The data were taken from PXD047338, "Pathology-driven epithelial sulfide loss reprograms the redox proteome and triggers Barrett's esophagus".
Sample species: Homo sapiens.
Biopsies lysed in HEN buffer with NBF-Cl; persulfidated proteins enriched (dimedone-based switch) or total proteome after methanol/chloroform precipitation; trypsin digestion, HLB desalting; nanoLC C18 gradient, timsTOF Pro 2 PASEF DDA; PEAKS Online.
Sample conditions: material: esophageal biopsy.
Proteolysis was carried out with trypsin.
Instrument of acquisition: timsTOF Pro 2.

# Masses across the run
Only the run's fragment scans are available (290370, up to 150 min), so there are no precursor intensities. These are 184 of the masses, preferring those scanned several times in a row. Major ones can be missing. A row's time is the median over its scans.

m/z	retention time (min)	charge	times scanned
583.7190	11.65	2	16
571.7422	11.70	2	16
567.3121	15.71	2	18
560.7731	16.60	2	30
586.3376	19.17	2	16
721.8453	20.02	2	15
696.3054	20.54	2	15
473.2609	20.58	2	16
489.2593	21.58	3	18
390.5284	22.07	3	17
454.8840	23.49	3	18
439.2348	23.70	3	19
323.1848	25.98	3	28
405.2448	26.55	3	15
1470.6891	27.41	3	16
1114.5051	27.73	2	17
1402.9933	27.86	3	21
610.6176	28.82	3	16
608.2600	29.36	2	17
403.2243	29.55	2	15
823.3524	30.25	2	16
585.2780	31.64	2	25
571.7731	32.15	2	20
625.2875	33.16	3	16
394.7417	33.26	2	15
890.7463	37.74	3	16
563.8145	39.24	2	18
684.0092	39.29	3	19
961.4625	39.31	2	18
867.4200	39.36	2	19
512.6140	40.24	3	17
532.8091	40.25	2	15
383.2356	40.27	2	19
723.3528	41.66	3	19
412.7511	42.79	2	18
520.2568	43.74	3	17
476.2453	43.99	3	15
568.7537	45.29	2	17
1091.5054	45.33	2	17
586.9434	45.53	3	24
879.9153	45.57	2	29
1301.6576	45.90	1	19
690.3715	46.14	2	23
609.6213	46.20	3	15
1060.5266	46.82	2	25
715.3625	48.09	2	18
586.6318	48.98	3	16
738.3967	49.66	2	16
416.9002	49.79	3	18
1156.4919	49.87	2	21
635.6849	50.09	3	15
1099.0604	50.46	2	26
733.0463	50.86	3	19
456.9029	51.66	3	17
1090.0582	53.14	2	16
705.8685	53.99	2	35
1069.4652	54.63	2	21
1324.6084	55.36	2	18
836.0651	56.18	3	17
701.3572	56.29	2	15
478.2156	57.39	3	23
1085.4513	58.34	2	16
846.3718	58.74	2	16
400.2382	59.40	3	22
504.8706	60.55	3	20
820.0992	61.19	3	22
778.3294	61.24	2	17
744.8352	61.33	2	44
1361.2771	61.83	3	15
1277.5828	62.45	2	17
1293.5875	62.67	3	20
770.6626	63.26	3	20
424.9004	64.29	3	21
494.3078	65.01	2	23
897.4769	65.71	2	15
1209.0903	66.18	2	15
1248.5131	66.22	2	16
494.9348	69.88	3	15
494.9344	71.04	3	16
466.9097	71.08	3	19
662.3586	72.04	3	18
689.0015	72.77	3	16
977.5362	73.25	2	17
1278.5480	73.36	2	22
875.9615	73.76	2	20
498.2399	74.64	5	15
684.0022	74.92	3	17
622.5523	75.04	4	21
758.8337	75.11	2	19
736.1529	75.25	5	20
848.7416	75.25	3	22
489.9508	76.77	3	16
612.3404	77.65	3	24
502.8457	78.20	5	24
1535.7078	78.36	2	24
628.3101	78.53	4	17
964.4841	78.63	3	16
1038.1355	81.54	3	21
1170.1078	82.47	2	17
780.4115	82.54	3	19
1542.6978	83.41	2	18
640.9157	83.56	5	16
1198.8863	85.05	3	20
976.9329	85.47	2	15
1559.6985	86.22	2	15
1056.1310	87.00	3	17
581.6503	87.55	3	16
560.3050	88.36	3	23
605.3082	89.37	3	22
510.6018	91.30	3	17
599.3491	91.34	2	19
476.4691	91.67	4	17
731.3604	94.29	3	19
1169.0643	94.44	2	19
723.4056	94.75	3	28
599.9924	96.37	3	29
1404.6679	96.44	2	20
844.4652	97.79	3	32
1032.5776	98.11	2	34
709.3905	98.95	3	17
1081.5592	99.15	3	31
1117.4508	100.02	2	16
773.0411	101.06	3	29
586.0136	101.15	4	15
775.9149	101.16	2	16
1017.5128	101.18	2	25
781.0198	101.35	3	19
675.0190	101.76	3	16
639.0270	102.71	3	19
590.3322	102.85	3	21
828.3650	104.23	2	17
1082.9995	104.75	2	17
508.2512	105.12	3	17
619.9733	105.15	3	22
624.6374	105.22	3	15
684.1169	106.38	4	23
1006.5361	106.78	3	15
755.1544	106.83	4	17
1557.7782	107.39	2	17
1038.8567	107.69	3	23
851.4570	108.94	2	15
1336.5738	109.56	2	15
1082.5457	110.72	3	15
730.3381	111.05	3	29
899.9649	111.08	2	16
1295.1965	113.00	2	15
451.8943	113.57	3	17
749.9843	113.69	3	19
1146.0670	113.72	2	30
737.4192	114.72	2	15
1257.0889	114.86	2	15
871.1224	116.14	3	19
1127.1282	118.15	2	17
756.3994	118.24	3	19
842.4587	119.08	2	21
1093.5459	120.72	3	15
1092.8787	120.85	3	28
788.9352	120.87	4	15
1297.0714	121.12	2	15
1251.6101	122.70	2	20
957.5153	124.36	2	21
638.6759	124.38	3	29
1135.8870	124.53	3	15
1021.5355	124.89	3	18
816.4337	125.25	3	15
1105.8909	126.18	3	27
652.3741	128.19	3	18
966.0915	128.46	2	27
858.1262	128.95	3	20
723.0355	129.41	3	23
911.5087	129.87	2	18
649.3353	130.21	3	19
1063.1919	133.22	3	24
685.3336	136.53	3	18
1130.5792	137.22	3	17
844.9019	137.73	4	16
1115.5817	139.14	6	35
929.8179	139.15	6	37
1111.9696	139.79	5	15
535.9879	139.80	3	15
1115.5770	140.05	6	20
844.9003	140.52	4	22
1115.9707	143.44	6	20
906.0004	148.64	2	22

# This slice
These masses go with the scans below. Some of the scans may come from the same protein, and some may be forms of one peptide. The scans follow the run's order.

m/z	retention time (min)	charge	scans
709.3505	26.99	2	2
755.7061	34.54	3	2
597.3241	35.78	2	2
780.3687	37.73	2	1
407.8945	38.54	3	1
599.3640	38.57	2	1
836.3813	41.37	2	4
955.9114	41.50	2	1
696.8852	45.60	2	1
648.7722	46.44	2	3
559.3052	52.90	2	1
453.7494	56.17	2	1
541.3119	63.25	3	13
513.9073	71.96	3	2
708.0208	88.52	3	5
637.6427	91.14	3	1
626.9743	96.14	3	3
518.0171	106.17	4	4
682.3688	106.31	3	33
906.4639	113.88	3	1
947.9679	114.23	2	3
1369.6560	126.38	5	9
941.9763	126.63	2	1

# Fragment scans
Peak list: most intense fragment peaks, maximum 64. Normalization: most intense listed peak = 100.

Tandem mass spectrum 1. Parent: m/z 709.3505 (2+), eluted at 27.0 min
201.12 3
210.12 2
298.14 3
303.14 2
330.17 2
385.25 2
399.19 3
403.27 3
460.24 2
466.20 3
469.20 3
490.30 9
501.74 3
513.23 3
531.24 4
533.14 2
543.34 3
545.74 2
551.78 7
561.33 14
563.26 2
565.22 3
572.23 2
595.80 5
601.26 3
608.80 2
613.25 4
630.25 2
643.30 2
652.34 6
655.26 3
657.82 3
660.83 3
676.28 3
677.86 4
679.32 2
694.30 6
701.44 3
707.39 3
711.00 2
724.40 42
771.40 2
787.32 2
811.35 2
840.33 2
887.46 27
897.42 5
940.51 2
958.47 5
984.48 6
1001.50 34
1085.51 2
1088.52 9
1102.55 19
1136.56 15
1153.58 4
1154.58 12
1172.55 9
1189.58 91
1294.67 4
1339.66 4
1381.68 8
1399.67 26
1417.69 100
Identified fragments: 403.27 y3 | 490.30 y4 | 561.33 y5 | 724.40 y6 | 887.46 y7 | 1001.50 y8 | 1102.55 y9 | 551.78 y9++ | 1189.58 y10 | 531.24 b5 | 694.30 b6 | 385.25 y3-H2O | 984.48 y8-NH3 | 1085.51 y9-NH3 | 1172.55 y10-NH3 | 298.14 b3-H2O | 399.19 b4-H2O | 513.23 b5-H2O | 840.33 b7-NH3 | 201.12 a2 | 1417.69 precursor
Best match: DISTNYYASQKK (secure)
From: Endoplasmin (HSP90B1, P14625)

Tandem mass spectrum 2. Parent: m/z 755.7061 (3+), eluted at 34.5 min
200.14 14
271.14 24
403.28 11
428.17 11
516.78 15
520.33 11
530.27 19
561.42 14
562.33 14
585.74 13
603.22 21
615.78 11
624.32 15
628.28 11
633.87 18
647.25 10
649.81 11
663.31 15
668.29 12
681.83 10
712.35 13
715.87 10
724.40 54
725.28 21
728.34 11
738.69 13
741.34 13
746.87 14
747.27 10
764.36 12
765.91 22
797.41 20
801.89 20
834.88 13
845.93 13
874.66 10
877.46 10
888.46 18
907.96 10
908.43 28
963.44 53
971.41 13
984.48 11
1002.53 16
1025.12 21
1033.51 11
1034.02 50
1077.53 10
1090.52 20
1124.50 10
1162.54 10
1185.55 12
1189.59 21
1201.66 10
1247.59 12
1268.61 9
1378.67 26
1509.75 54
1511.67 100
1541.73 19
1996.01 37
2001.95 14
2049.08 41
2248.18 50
Relative to scan 1, the neutral mass is about 847.41 Da heavier. Recurring here: scan 1's y6 and y10. Moved by the same mass: that scan's b5 to 1378.67 (b13 here), b6 to 1541.73 (b14 here).
Identified fragments: 724.40 y6 | 1189.59 y10 | 1033.51 y18++ | 271.14 b3 | 663.31 b6 | 963.44 b9 | 1378.67 b13 | 1541.73 b14 | 984.48 y8-NH3 | 907.96 y16-NH3++ | 530.27 b10-NH3++ | 1247.59 b12-NH3
Best match: AQAYQTGKDISTNYYASQKK (probable)
From: Endoplasmin (HSP90B1, P14625)

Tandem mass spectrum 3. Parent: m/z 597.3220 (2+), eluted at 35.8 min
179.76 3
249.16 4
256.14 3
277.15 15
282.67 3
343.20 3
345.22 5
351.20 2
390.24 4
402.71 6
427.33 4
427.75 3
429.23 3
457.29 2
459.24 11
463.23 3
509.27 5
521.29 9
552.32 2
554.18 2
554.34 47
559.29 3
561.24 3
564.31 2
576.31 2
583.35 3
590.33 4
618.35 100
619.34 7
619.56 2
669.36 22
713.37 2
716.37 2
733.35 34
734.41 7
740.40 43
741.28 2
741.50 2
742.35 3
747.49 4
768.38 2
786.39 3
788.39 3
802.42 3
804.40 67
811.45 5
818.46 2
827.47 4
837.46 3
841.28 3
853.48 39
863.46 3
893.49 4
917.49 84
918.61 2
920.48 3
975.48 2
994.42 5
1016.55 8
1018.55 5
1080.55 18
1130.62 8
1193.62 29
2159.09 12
Identified fragments: 521.29 y4 | 804.40 y7 | 402.71 y7++ | 917.49 y8 | 459.24 y8++ | 1080.55 y9 | 277.15 b2 | 390.24 b3 | 576.31 b5 | 457.29 y4-CH4SO | 554.34 y5-CH4SO | 669.36 y6-CH4SO | 740.40 y7-CH4SO | 786.39 y7-H2O | 1016.55 y9-CH4SO | 249.16 a2
Best match: LYLADPM[Oxidation]KAR (secure)
From: Signal recognition particle 9 kDa protein (SRP9, P49458)

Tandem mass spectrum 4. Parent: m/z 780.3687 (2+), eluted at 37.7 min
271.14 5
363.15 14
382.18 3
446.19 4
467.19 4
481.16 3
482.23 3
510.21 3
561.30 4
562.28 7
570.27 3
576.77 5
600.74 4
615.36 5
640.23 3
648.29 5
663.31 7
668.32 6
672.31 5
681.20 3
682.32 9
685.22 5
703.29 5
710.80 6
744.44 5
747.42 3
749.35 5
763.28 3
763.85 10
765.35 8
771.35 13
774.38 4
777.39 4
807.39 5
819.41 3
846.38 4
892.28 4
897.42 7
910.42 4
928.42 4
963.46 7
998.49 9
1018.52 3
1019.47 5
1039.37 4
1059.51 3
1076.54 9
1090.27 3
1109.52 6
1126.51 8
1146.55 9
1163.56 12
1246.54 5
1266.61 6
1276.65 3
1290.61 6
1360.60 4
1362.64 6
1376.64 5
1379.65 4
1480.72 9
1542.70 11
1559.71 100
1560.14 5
Relative to scan 2, the neutral mass is about 705.37 Da lighter. Recurring here: that scan's b3, b6 and b9.
Identified fragments: 897.42 y8 | 998.49 y9 | 1126.51 y10 | 271.14 b3 | 663.31 b6 | 963.46 b9 | 482.23 b9++ | 1076.54 b10 | 1163.56 b11 | 1109.52 y10-NH3 | 672.31 y12-NH3++ | 703.29 b7-NH3 | 1059.51 b10-NH3 | 1146.55 b11-NH3 | 771.35 precursor-H2O++
Best match: AQAYQTGKDISTNY (favoured)
From: Endoplasmin (HSP90B1, P14625), if the peptide is right

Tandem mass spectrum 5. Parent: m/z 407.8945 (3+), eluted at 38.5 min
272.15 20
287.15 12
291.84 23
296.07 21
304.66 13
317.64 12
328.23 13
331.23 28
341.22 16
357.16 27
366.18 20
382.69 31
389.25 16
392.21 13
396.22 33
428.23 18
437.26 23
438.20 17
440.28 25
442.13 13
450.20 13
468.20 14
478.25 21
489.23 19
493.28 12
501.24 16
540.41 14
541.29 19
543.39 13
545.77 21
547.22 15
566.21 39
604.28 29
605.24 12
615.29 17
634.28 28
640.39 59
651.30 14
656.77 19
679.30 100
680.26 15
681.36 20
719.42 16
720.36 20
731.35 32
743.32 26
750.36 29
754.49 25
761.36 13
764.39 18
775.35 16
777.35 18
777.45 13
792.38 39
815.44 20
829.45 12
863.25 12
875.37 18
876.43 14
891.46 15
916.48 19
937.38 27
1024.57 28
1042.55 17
Identified fragments: none made
Best match: unassigned

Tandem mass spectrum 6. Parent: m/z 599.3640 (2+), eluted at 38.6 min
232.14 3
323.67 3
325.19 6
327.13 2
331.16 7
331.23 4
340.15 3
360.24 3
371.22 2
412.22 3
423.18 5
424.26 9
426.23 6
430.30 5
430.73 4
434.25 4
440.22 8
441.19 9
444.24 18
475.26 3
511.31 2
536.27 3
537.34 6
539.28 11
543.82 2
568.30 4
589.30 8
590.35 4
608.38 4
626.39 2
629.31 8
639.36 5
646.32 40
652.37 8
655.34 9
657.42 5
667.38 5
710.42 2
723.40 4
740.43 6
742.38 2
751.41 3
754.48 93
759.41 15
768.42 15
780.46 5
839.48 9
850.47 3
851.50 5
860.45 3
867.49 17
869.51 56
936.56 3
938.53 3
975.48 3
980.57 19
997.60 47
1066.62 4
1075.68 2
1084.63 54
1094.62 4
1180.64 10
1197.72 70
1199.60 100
Identified fragments: 331.23 y3 | 430.30 y4 | 657.42 y6 | 754.48 y7 | 869.51 y8 | 997.60 y9 | 1084.63 y10 | 444.24 b4 | 655.34 b6 | 768.42 b7 | 867.49 b8 | 434.25 b8++ | 980.57 b9 | 851.50 y8-H2O | 1066.62 y10-H2O | 426.23 b4-H2O | 850.47 b8-NH3 | 590.35 precursor-H2O++ | 1197.72 precursor | 325.19 internal PNI | 327.13 internal DPN | 331.16 internal SKD | 424.26 internal PNIV | 537.34 internal PNIVI
Best match: LSKDPNIVIAK (secure)
From: Protein disulfide-isomerase A3 (PDIA3, P30101)

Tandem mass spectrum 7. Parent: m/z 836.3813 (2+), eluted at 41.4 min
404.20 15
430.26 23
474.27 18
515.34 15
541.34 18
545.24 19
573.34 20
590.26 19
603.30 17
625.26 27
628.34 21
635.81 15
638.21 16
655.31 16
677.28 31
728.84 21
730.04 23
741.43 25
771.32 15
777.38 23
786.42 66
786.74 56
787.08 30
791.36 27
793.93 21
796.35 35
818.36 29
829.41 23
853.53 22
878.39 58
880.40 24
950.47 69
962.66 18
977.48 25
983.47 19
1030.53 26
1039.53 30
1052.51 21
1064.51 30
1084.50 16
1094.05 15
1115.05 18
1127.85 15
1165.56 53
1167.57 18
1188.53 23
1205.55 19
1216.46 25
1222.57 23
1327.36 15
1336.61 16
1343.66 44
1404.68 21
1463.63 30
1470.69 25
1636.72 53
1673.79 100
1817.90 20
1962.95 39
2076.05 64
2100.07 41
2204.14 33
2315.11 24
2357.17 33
Identified fragments: 791.36 y7 | 878.39 y8 | 977.48 y9 | 1064.51 y10 | 1165.56 y11 | 655.31 y13++ | 728.84 y14++ | 404.20 y3-NH3 | 590.26 b7-H2O | 677.28 b8-H2O
Best match: GASFGSTSVSGSEPVM[Oxidation]R (probable)
From: Stonin-2 (STON2, Q8WXE9)

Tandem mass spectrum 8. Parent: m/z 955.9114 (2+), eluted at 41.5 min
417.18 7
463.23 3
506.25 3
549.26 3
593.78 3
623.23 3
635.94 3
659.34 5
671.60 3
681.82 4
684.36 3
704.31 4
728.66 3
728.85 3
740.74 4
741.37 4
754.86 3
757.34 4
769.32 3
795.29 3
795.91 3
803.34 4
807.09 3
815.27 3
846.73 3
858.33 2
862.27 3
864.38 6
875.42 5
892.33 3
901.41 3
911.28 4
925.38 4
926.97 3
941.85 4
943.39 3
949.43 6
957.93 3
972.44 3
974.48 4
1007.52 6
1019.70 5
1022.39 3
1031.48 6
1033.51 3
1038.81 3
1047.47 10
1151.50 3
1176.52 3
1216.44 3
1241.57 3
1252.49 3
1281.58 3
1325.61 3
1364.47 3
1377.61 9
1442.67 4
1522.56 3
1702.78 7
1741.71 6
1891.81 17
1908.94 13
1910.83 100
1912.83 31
Identified fragments: 659.34 y5 | 875.42 y7 | 1047.47 y9 | 1176.52 y10 | 1377.61 y12 | 864.38 b8 | 1252.49 b12 | 972.44 y8-H2O | 417.18 b4-H2O | 1910.83 precursor
Best match: AM[Dioxidation]SLVSNEGDSEQNEIR (outside chance)
From: Inositol 1,4,5-trisphosphate-gated calcium channel ITPR2 (ITPR2, Q14571), if the peptide is right

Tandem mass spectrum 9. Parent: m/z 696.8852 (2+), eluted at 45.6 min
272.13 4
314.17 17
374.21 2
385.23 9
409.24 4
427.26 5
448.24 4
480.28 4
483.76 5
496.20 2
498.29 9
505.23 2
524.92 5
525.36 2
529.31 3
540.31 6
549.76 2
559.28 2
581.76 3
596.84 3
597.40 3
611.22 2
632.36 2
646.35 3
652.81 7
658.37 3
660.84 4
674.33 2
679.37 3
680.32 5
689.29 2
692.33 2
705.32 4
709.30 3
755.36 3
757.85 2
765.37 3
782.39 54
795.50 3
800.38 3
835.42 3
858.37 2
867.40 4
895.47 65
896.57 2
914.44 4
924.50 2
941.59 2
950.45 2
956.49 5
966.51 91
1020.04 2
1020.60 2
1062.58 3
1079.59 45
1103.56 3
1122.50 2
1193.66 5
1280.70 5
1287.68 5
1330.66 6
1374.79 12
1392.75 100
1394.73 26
Identified fragments: 895.47 y7 | 448.24 y7++ | 966.51 y8 | 483.76 y8++ | 1079.59 y9 | 540.31 y9++ | 314.17 b3 | 427.26 b4 | 498.29 b5 | 1062.58 y9-NH3 | 409.24 b4-H2O | 480.28 b5-H2O | 1392.75 precursor
Best match: ALELAHRELQGR (probable)
From: Coiled-coil domain-containing protein 88B (CCDC88B, A6NC98)

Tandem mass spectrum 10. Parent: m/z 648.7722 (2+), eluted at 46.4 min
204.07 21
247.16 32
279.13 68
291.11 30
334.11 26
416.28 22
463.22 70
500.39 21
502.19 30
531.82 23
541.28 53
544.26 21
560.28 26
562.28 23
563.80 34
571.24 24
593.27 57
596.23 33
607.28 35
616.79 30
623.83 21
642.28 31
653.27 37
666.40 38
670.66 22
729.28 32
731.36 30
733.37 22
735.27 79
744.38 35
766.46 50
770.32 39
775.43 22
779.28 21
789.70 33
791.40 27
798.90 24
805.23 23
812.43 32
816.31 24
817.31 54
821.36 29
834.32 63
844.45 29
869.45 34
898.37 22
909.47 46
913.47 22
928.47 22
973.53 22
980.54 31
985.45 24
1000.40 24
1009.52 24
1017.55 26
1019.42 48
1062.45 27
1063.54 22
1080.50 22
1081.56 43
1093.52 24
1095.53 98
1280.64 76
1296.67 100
Identified fragments: 279.13 y2 | 463.22 y4 | 562.28 y5 | 334.11 b3 | 735.27 b7 | 834.32 b8 | 816.31 b8-H2O | 817.31 b8-NH3 | 1000.40 b10-H2O
Best match: M[Oxidation]DATANDVPSPY (favoured)
From: Protein disulfide-isomerase A3 (PDIA3, P30101), if the peptide is right

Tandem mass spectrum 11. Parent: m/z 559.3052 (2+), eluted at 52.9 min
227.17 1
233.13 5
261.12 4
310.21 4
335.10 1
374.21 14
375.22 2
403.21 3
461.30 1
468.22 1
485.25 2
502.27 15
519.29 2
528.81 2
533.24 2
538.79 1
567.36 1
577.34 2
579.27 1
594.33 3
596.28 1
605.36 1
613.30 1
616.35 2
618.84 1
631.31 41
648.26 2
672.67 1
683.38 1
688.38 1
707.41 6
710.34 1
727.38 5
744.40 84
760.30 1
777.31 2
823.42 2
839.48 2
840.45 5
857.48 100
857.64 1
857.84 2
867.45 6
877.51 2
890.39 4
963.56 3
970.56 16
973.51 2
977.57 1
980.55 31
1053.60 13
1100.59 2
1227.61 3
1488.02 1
Identified fragments: 403.21 y3 | 502.27 y4 | 631.31 y5 | 744.40 y6 | 857.48 y7 | 970.56 y8 | 261.12 b2 | 374.21 b3 | 485.25 y4-NH3 | 613.30 y5-H2O | 727.38 y6-NH3 | 839.48 y7-H2O | 840.45 y7-NH3 | 310.21 b3-CH4SO | 233.13 a2
Best match: M[Oxidation]ILLEVNNR (secure)
From: Actin-related protein 2/3 complex subunit 2 (ARPC2, O15144)

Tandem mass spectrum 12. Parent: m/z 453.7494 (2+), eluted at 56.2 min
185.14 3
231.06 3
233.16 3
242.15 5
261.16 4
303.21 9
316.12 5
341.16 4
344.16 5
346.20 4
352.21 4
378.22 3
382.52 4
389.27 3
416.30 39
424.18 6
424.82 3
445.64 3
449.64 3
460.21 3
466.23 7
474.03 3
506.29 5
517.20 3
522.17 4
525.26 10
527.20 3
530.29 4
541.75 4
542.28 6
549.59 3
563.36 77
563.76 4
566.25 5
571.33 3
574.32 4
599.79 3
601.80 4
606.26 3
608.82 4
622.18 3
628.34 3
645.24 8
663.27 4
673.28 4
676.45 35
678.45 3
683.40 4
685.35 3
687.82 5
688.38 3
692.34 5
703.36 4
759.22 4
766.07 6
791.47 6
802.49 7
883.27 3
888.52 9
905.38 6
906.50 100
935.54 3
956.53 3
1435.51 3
Identified fragments: 563.36 y5 | 676.45 y6 | 791.47 y7 | 231.06 b2
Best match: DDLFLGVK (probable)
From: Histone-lysine N-methyltransferase SMYD1 (SMYD1, Q8NB12)

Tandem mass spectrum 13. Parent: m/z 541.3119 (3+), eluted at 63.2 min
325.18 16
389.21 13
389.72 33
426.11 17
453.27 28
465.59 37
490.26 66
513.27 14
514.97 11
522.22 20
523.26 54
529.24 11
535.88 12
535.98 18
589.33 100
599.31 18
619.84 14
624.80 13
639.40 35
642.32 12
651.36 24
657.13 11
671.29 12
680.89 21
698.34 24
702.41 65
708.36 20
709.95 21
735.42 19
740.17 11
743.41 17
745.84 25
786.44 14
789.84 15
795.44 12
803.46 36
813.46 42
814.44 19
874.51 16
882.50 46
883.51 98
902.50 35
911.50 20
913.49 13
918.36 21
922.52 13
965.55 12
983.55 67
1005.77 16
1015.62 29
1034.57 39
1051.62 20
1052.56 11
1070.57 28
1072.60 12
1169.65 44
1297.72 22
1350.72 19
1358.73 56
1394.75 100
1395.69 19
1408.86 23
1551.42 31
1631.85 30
Identified fragments: 490.26 y4 | 589.33 y5 | 702.41 y6 | 803.46 y7 | 983.55 y9 | 1070.57 y10 | 1169.65 y11 | 1297.72 y12 | 1394.75 y13 | 465.59 y13+++ | 453.27 b4 | 680.89 b13++ | 786.44 y7-NH3 | 882.50 y8-H2O | 965.55 y9-H2O | 1052.56 y10-H2O | 902.50 b9-H2O
Best match: KVPQVST[Dehydrated]PTLVEVSR (uncertain); KVPQVS[Dehydrated]TPTLVEVSR (outside chance); KVPQVSTPT[Dehydrated]LVEVSR (outside chance)
Too few site-determining ions to place the modification firmly.
From: Albumin (ALB, P02768), if the peptide is right

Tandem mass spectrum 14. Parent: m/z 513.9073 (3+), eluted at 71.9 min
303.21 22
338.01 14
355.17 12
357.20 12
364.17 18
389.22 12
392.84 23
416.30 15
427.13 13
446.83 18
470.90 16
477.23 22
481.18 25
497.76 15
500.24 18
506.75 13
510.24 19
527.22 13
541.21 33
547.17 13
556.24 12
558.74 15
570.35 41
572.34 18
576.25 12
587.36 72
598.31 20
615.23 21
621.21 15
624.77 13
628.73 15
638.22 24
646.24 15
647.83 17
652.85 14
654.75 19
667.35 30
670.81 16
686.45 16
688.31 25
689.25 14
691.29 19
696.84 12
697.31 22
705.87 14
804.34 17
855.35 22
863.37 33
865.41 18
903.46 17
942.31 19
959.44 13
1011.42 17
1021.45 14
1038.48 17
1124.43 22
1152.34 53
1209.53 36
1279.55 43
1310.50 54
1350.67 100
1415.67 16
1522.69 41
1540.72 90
Identified fragments: 303.21 y2 | 416.30 y3 | 587.36 y5 | 576.25 y9++ | 1279.55 y10 | 696.84 y11++ | 389.22 b3 | 1124.43 b9 | 355.17 y6-NH3++ | 688.31 y11-NH3++
Best match: FLQDYFDGNLKR with an aluminium ion in place of three protons (+23.958 Da); the site is not settled (probable)
From: Protein disulfide-isomerase A3 (PDIA3, P30101)

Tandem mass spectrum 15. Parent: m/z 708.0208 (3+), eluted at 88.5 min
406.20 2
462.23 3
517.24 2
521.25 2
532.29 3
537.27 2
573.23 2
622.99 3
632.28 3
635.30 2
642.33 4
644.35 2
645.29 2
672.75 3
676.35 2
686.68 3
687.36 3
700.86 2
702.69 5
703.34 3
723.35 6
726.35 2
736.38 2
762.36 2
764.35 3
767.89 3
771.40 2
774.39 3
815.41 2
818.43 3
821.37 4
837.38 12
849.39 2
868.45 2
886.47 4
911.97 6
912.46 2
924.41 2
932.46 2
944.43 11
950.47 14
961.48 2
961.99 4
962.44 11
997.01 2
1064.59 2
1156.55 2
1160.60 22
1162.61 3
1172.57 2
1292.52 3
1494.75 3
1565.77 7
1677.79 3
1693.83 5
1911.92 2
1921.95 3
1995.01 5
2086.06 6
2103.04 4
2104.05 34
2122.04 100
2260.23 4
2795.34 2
Identified fragments: 537.27 y4 | 723.35 y5 | 837.38 y6 | 950.47 y7 | 532.29 y8++ | 1160.60 y9 | 1565.77 y12 | 1693.83 y13 | 1921.95 y15 | 961.48 y15++ | 997.01 y16++ | 962.44 b8 | 1172.57 b10 | 886.47 y7-CH4SO | 932.46 y7-H2O | 774.39 y12-H2O++ | 815.41 b7-H2O | 944.43 b8-H2O | 521.25 b9-H2O++ | 686.68 precursor-CH4SO+++ | 2122.04 precursor | 961.99 y15++ isotope
Best match: EAVEKEFEPLLNWM[Oxidation]KDK (secure)
From: Endoplasmin (HSP90B1, P14625)

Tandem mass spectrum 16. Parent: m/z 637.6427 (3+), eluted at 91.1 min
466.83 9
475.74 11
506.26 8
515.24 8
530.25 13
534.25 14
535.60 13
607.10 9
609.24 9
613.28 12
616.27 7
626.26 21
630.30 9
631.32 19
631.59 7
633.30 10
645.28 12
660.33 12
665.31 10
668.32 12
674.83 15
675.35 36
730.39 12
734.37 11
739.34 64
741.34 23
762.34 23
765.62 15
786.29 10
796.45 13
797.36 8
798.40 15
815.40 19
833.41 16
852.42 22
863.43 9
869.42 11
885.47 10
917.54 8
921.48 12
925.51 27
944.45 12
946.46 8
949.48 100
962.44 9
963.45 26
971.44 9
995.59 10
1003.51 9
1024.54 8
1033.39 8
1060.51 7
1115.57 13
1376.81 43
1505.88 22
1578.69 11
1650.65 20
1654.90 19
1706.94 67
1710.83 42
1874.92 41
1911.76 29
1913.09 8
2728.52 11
Identified fragments: 626.26 y4 | 739.34 y5 | 852.42 y6 | 949.48 y7 | 1710.83 y13 | 833.41 b7 | 962.44 b8 | 530.25 b9++ | 675.35 y5-CH4SO | 885.47 y7-CH4SO | 1060.51 y8-H2O | 668.32 b6-H2O | 815.40 b7-H2O
Best match: EAVEKEFEPLLNW[Dioxidation]M[Oxidation]K (uncertain)
From: Endoplasmin (HSP90B1, P14625), if the peptide is right

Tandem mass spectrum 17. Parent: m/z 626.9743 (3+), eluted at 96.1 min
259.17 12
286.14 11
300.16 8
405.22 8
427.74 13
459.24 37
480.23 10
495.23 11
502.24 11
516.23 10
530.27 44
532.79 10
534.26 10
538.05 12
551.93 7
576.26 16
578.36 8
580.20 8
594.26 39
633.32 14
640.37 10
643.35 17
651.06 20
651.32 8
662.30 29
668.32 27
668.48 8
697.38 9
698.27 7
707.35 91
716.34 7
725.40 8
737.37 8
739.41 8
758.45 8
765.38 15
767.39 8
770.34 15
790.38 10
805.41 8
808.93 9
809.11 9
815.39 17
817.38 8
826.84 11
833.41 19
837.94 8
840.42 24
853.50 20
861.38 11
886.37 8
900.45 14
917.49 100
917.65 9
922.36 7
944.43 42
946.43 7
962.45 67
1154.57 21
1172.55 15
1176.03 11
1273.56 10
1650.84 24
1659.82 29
Identified fragments: 480.23 y3 | 594.26 y4 | 707.35 y5 | 917.49 y7 | 459.24 y7++ | 790.38 y12++ | 300.16 b3 | 833.41 b7 | 962.45 b8 | 643.35 y5-CH4SO | 900.45 y7-NH3 | 668.32 b6-H2O | 815.39 b7-H2O | 944.43 b8-H2O | 1154.57 b10-H2O | 805.41 a7
Best match: EAVEKEFEPLLNWM[Oxidation]K (probable)
From: Endoplasmin (HSP90B1, P14625)

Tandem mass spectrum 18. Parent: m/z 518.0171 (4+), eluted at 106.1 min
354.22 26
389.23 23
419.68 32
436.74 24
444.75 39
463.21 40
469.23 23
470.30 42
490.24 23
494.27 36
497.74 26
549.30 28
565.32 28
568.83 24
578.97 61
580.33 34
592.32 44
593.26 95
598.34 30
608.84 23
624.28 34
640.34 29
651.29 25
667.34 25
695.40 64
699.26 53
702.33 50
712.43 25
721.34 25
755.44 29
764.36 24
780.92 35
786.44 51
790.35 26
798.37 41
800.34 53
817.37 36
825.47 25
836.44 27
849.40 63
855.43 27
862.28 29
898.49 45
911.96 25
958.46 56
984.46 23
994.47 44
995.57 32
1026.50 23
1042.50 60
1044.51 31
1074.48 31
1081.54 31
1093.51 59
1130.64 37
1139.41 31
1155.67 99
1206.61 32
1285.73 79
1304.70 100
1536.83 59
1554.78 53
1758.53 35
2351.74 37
Identified fragments: 712.43 y6 | 994.47 y8 | 497.74 y8++ | 1206.61 y10 | 911.96 y15++ | 470.30 y4-NH3 | 598.34 y5-NH3 | 695.40 y6-NH3 | 780.92 y13-H2O++
Best match: VFDEFKPLVEEPQNLIK + an aluminium ion in place of three protons (+23.958 Da) (site open) (uncertain)
From: Albumin (ALB, P02768), if the peptide is right

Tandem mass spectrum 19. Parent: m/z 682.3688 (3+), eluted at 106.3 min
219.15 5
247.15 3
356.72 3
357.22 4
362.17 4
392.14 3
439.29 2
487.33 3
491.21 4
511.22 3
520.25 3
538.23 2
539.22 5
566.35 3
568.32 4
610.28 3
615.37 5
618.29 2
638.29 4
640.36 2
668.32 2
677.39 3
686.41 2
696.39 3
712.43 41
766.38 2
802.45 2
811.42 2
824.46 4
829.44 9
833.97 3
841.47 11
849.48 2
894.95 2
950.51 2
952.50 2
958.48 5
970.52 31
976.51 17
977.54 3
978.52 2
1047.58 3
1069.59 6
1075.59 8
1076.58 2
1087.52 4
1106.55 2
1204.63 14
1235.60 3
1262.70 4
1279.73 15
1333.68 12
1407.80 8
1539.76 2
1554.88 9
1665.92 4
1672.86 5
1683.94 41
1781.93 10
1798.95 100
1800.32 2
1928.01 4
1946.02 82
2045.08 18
Identified fragments: 487.33 y4 | 712.43 y6 | 356.72 y6++ | 841.47 y7 | 970.52 y8 | 1069.59 y9 | 1279.73 y11 | 640.36 y11++ | 1407.80 y12 | 1554.88 y13 | 1683.94 y14 | 1798.95 y15 | 1946.02 y16 | 247.15 b2 | 362.17 b3 | 491.21 b4 | 638.29 b5 | 766.38 b6 | 976.51 b8 | 1075.59 b9 | 1204.63 b10 | 1333.68 b11 | 824.46 y7-NH3 | 952.50 y8-H2O | 1262.70 y11-NH3 | 1665.92 y14-H2O | 833.97 y14-NH3++ | 1781.93 y15-NH3 | 1928.01 y16-H2O | 219.15 a2 | 610.28 a5 | 1047.58 a9 | 2045.08 precursor | 392.14 internal FDE
Best match: VFDEFKPLVEEPQNLIK (secure)
From: Albumin (ALB, P02768)

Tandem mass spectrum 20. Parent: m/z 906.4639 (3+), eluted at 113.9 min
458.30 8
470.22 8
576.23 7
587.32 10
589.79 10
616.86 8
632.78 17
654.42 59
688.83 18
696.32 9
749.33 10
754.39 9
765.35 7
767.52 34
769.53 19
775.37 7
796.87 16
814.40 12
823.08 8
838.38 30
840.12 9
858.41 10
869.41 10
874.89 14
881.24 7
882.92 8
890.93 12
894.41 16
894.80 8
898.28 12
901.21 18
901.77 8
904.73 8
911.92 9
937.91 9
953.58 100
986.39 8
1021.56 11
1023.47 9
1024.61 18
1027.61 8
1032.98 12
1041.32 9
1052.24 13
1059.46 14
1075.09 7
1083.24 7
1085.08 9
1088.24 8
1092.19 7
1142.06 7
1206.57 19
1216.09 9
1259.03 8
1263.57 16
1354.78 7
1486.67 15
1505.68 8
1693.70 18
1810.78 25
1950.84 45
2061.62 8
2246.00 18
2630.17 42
Identified fragments: 458.30 y4 | 654.42 y6 | 767.52 y7 | 953.58 y9 | 1024.61 y10 | 1206.57 b10 | 1263.57 b11 | 688.83 b12++ | 796.87 b14++ | 882.92 b16++ | 838.38 b15-H2O++ | 1023.47 b19-H2O++
Best match: KTFSHE[Methyl]LSDFGLESTAGEIPVVAIR (outside chance); KTFSHELSD[Methyl]FGLESTAGEIPVVAIR (outside chance); K[Methyl]TFSHELSDFGLESTAGEIPVVAIR (outside chance)
Too few site-determining ions to place the modification firmly.
From: Protein disulfide-isomerase A3 (PDIA3, P30101), if the peptide is right

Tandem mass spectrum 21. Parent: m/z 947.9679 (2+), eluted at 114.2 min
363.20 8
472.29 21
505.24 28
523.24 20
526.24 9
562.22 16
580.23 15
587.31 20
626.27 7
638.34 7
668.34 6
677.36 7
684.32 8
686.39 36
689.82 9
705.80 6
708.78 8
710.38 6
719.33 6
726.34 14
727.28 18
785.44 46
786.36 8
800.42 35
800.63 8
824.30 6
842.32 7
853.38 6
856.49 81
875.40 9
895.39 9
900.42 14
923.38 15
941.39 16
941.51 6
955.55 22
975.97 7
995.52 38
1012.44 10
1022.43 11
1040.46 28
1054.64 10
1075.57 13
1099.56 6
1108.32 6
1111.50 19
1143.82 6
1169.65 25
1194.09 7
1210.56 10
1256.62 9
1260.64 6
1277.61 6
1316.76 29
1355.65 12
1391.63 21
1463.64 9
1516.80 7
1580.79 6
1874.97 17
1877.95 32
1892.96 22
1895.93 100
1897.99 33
Identified fragments: none made
Best match: no reliable match

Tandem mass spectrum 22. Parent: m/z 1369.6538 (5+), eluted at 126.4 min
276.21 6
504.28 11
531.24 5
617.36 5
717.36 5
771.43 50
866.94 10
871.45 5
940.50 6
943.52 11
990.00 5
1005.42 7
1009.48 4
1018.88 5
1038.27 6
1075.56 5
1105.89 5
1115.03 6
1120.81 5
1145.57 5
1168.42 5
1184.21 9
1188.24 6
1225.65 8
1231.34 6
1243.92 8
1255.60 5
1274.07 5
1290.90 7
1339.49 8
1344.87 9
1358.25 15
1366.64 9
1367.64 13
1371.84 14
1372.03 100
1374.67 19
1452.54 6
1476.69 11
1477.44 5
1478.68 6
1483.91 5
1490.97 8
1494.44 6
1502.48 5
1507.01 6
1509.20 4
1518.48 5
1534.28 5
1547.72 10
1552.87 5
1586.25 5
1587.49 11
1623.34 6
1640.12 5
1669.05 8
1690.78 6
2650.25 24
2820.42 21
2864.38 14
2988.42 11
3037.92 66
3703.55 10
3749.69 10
Identified fragments: none made
Best match: unassigned

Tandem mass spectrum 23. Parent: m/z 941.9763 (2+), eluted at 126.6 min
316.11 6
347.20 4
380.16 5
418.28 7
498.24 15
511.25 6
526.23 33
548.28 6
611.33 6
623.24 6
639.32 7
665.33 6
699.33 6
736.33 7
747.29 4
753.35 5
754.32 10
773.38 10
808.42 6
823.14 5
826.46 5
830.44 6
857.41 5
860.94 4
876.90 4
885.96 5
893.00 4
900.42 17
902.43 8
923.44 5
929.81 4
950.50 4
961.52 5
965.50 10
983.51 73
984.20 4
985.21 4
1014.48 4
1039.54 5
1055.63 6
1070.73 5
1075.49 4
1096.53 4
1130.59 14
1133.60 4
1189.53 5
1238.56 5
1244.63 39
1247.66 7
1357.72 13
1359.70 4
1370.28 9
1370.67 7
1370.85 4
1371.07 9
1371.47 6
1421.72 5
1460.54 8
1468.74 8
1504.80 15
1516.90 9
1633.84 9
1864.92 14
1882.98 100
Identified fragments: 511.25 y4 | 773.38 y6 | 983.51 y8 | 1130.59 y9 | 1244.63 y10 | 1357.72 y11 | 1504.80 y12 | 526.23 b4 | 639.32 b5 | 753.35 b6 | 900.42 b7 | 965.50 y8-H2O | 808.42 y13-NH3++ | 736.33 b6-NH3 | 498.24 a4
Best match: YSQFINFPIYVW[Trp->Kynurenin]SSK (probable)
From: Endoplasmin (HSP90B1, P14625)

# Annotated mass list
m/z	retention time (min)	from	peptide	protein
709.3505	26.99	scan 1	DISTNYYASQKK	HSP90B1
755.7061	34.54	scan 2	AQAYQTGKDISTNYYASQKK	HSP90B1
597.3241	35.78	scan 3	LYLADPM[Oxidation]KAR	SRP9
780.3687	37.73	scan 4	AQAYQTGKDISTNY (uncertain)	HSP90B1, if the peptide is right
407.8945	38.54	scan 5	unknown	-
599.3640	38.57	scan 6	LSKDPNIVIAK	PDIA3
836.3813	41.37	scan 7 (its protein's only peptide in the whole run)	GASFGSTSVSGSEPVM[Oxidation]R	STON2 (rests on one peptide)
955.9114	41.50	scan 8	AM[Dioxidation]SLVSNEGDSEQNEIR (only a guess)	ITPR2, if the peptide is right
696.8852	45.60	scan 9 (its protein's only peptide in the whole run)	ALELAHRELQGR	CCDC88B (rests on one peptide)
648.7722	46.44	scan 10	M[Oxidation]DATANDVPSPY (uncertain)	PDIA3, if the peptide is right
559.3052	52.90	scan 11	M[Oxidation]ILLEVNNR	ARPC2
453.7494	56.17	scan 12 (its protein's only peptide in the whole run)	DDLFLGVK	SMYD1 (rests on one peptide)
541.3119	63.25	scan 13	KVPQVST[Dehydrated]PTLVEVSR (uncertain)	ALB, if the peptide is right
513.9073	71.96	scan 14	FLQDYFDGNLKR and an aluminium ion in place of three protons (+23.958 Da), position not fixed by the fragments	PDIA3
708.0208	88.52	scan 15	EAVEKEFEPLLNWM[Oxidation]KDK	HSP90B1
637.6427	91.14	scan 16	EAVEKEFEPLLNW[Dioxidation]M[Oxidation]K (only a guess)	HSP90B1, if the peptide is right
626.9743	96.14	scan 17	EAVEKEFEPLLNWM[Oxidation]K	HSP90B1
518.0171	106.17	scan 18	VFDEFKPLVEEPQNLIK and an aluminium ion in place of three protons (+23.958 Da), position not fixed by the fragments (only a guess)	ALB, if the peptide is right
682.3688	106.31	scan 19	VFDEFKPLVEEPQNLIK	ALB
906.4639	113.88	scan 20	KTFSHE[Methyl]LSDFGLESTAGEIPVVAIR (only a guess)	PDIA3, if the peptide is right
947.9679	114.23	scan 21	unknown	-
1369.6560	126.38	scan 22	unknown	-
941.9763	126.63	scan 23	YSQFINFPIYVW[Trp->Kynurenin]SSK	HSP90B1

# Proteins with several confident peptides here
- Scans 1, 2, 15, 17 and 23: 5 peptides of Endoplasmin (HSP90B1, P14625). These scans cover residues 271-285, 609-625 and 664-683 of its 803 residues. Scans 4 and 16 may belong here too.
- Scans 6 and 14: 2 peptides of Protein disulfide-isomerase A3 (PDIA3, P30101). These scans cover residues 352-363 and 423-433 of its 505 residues. Scans 10 and 20 may belong here too.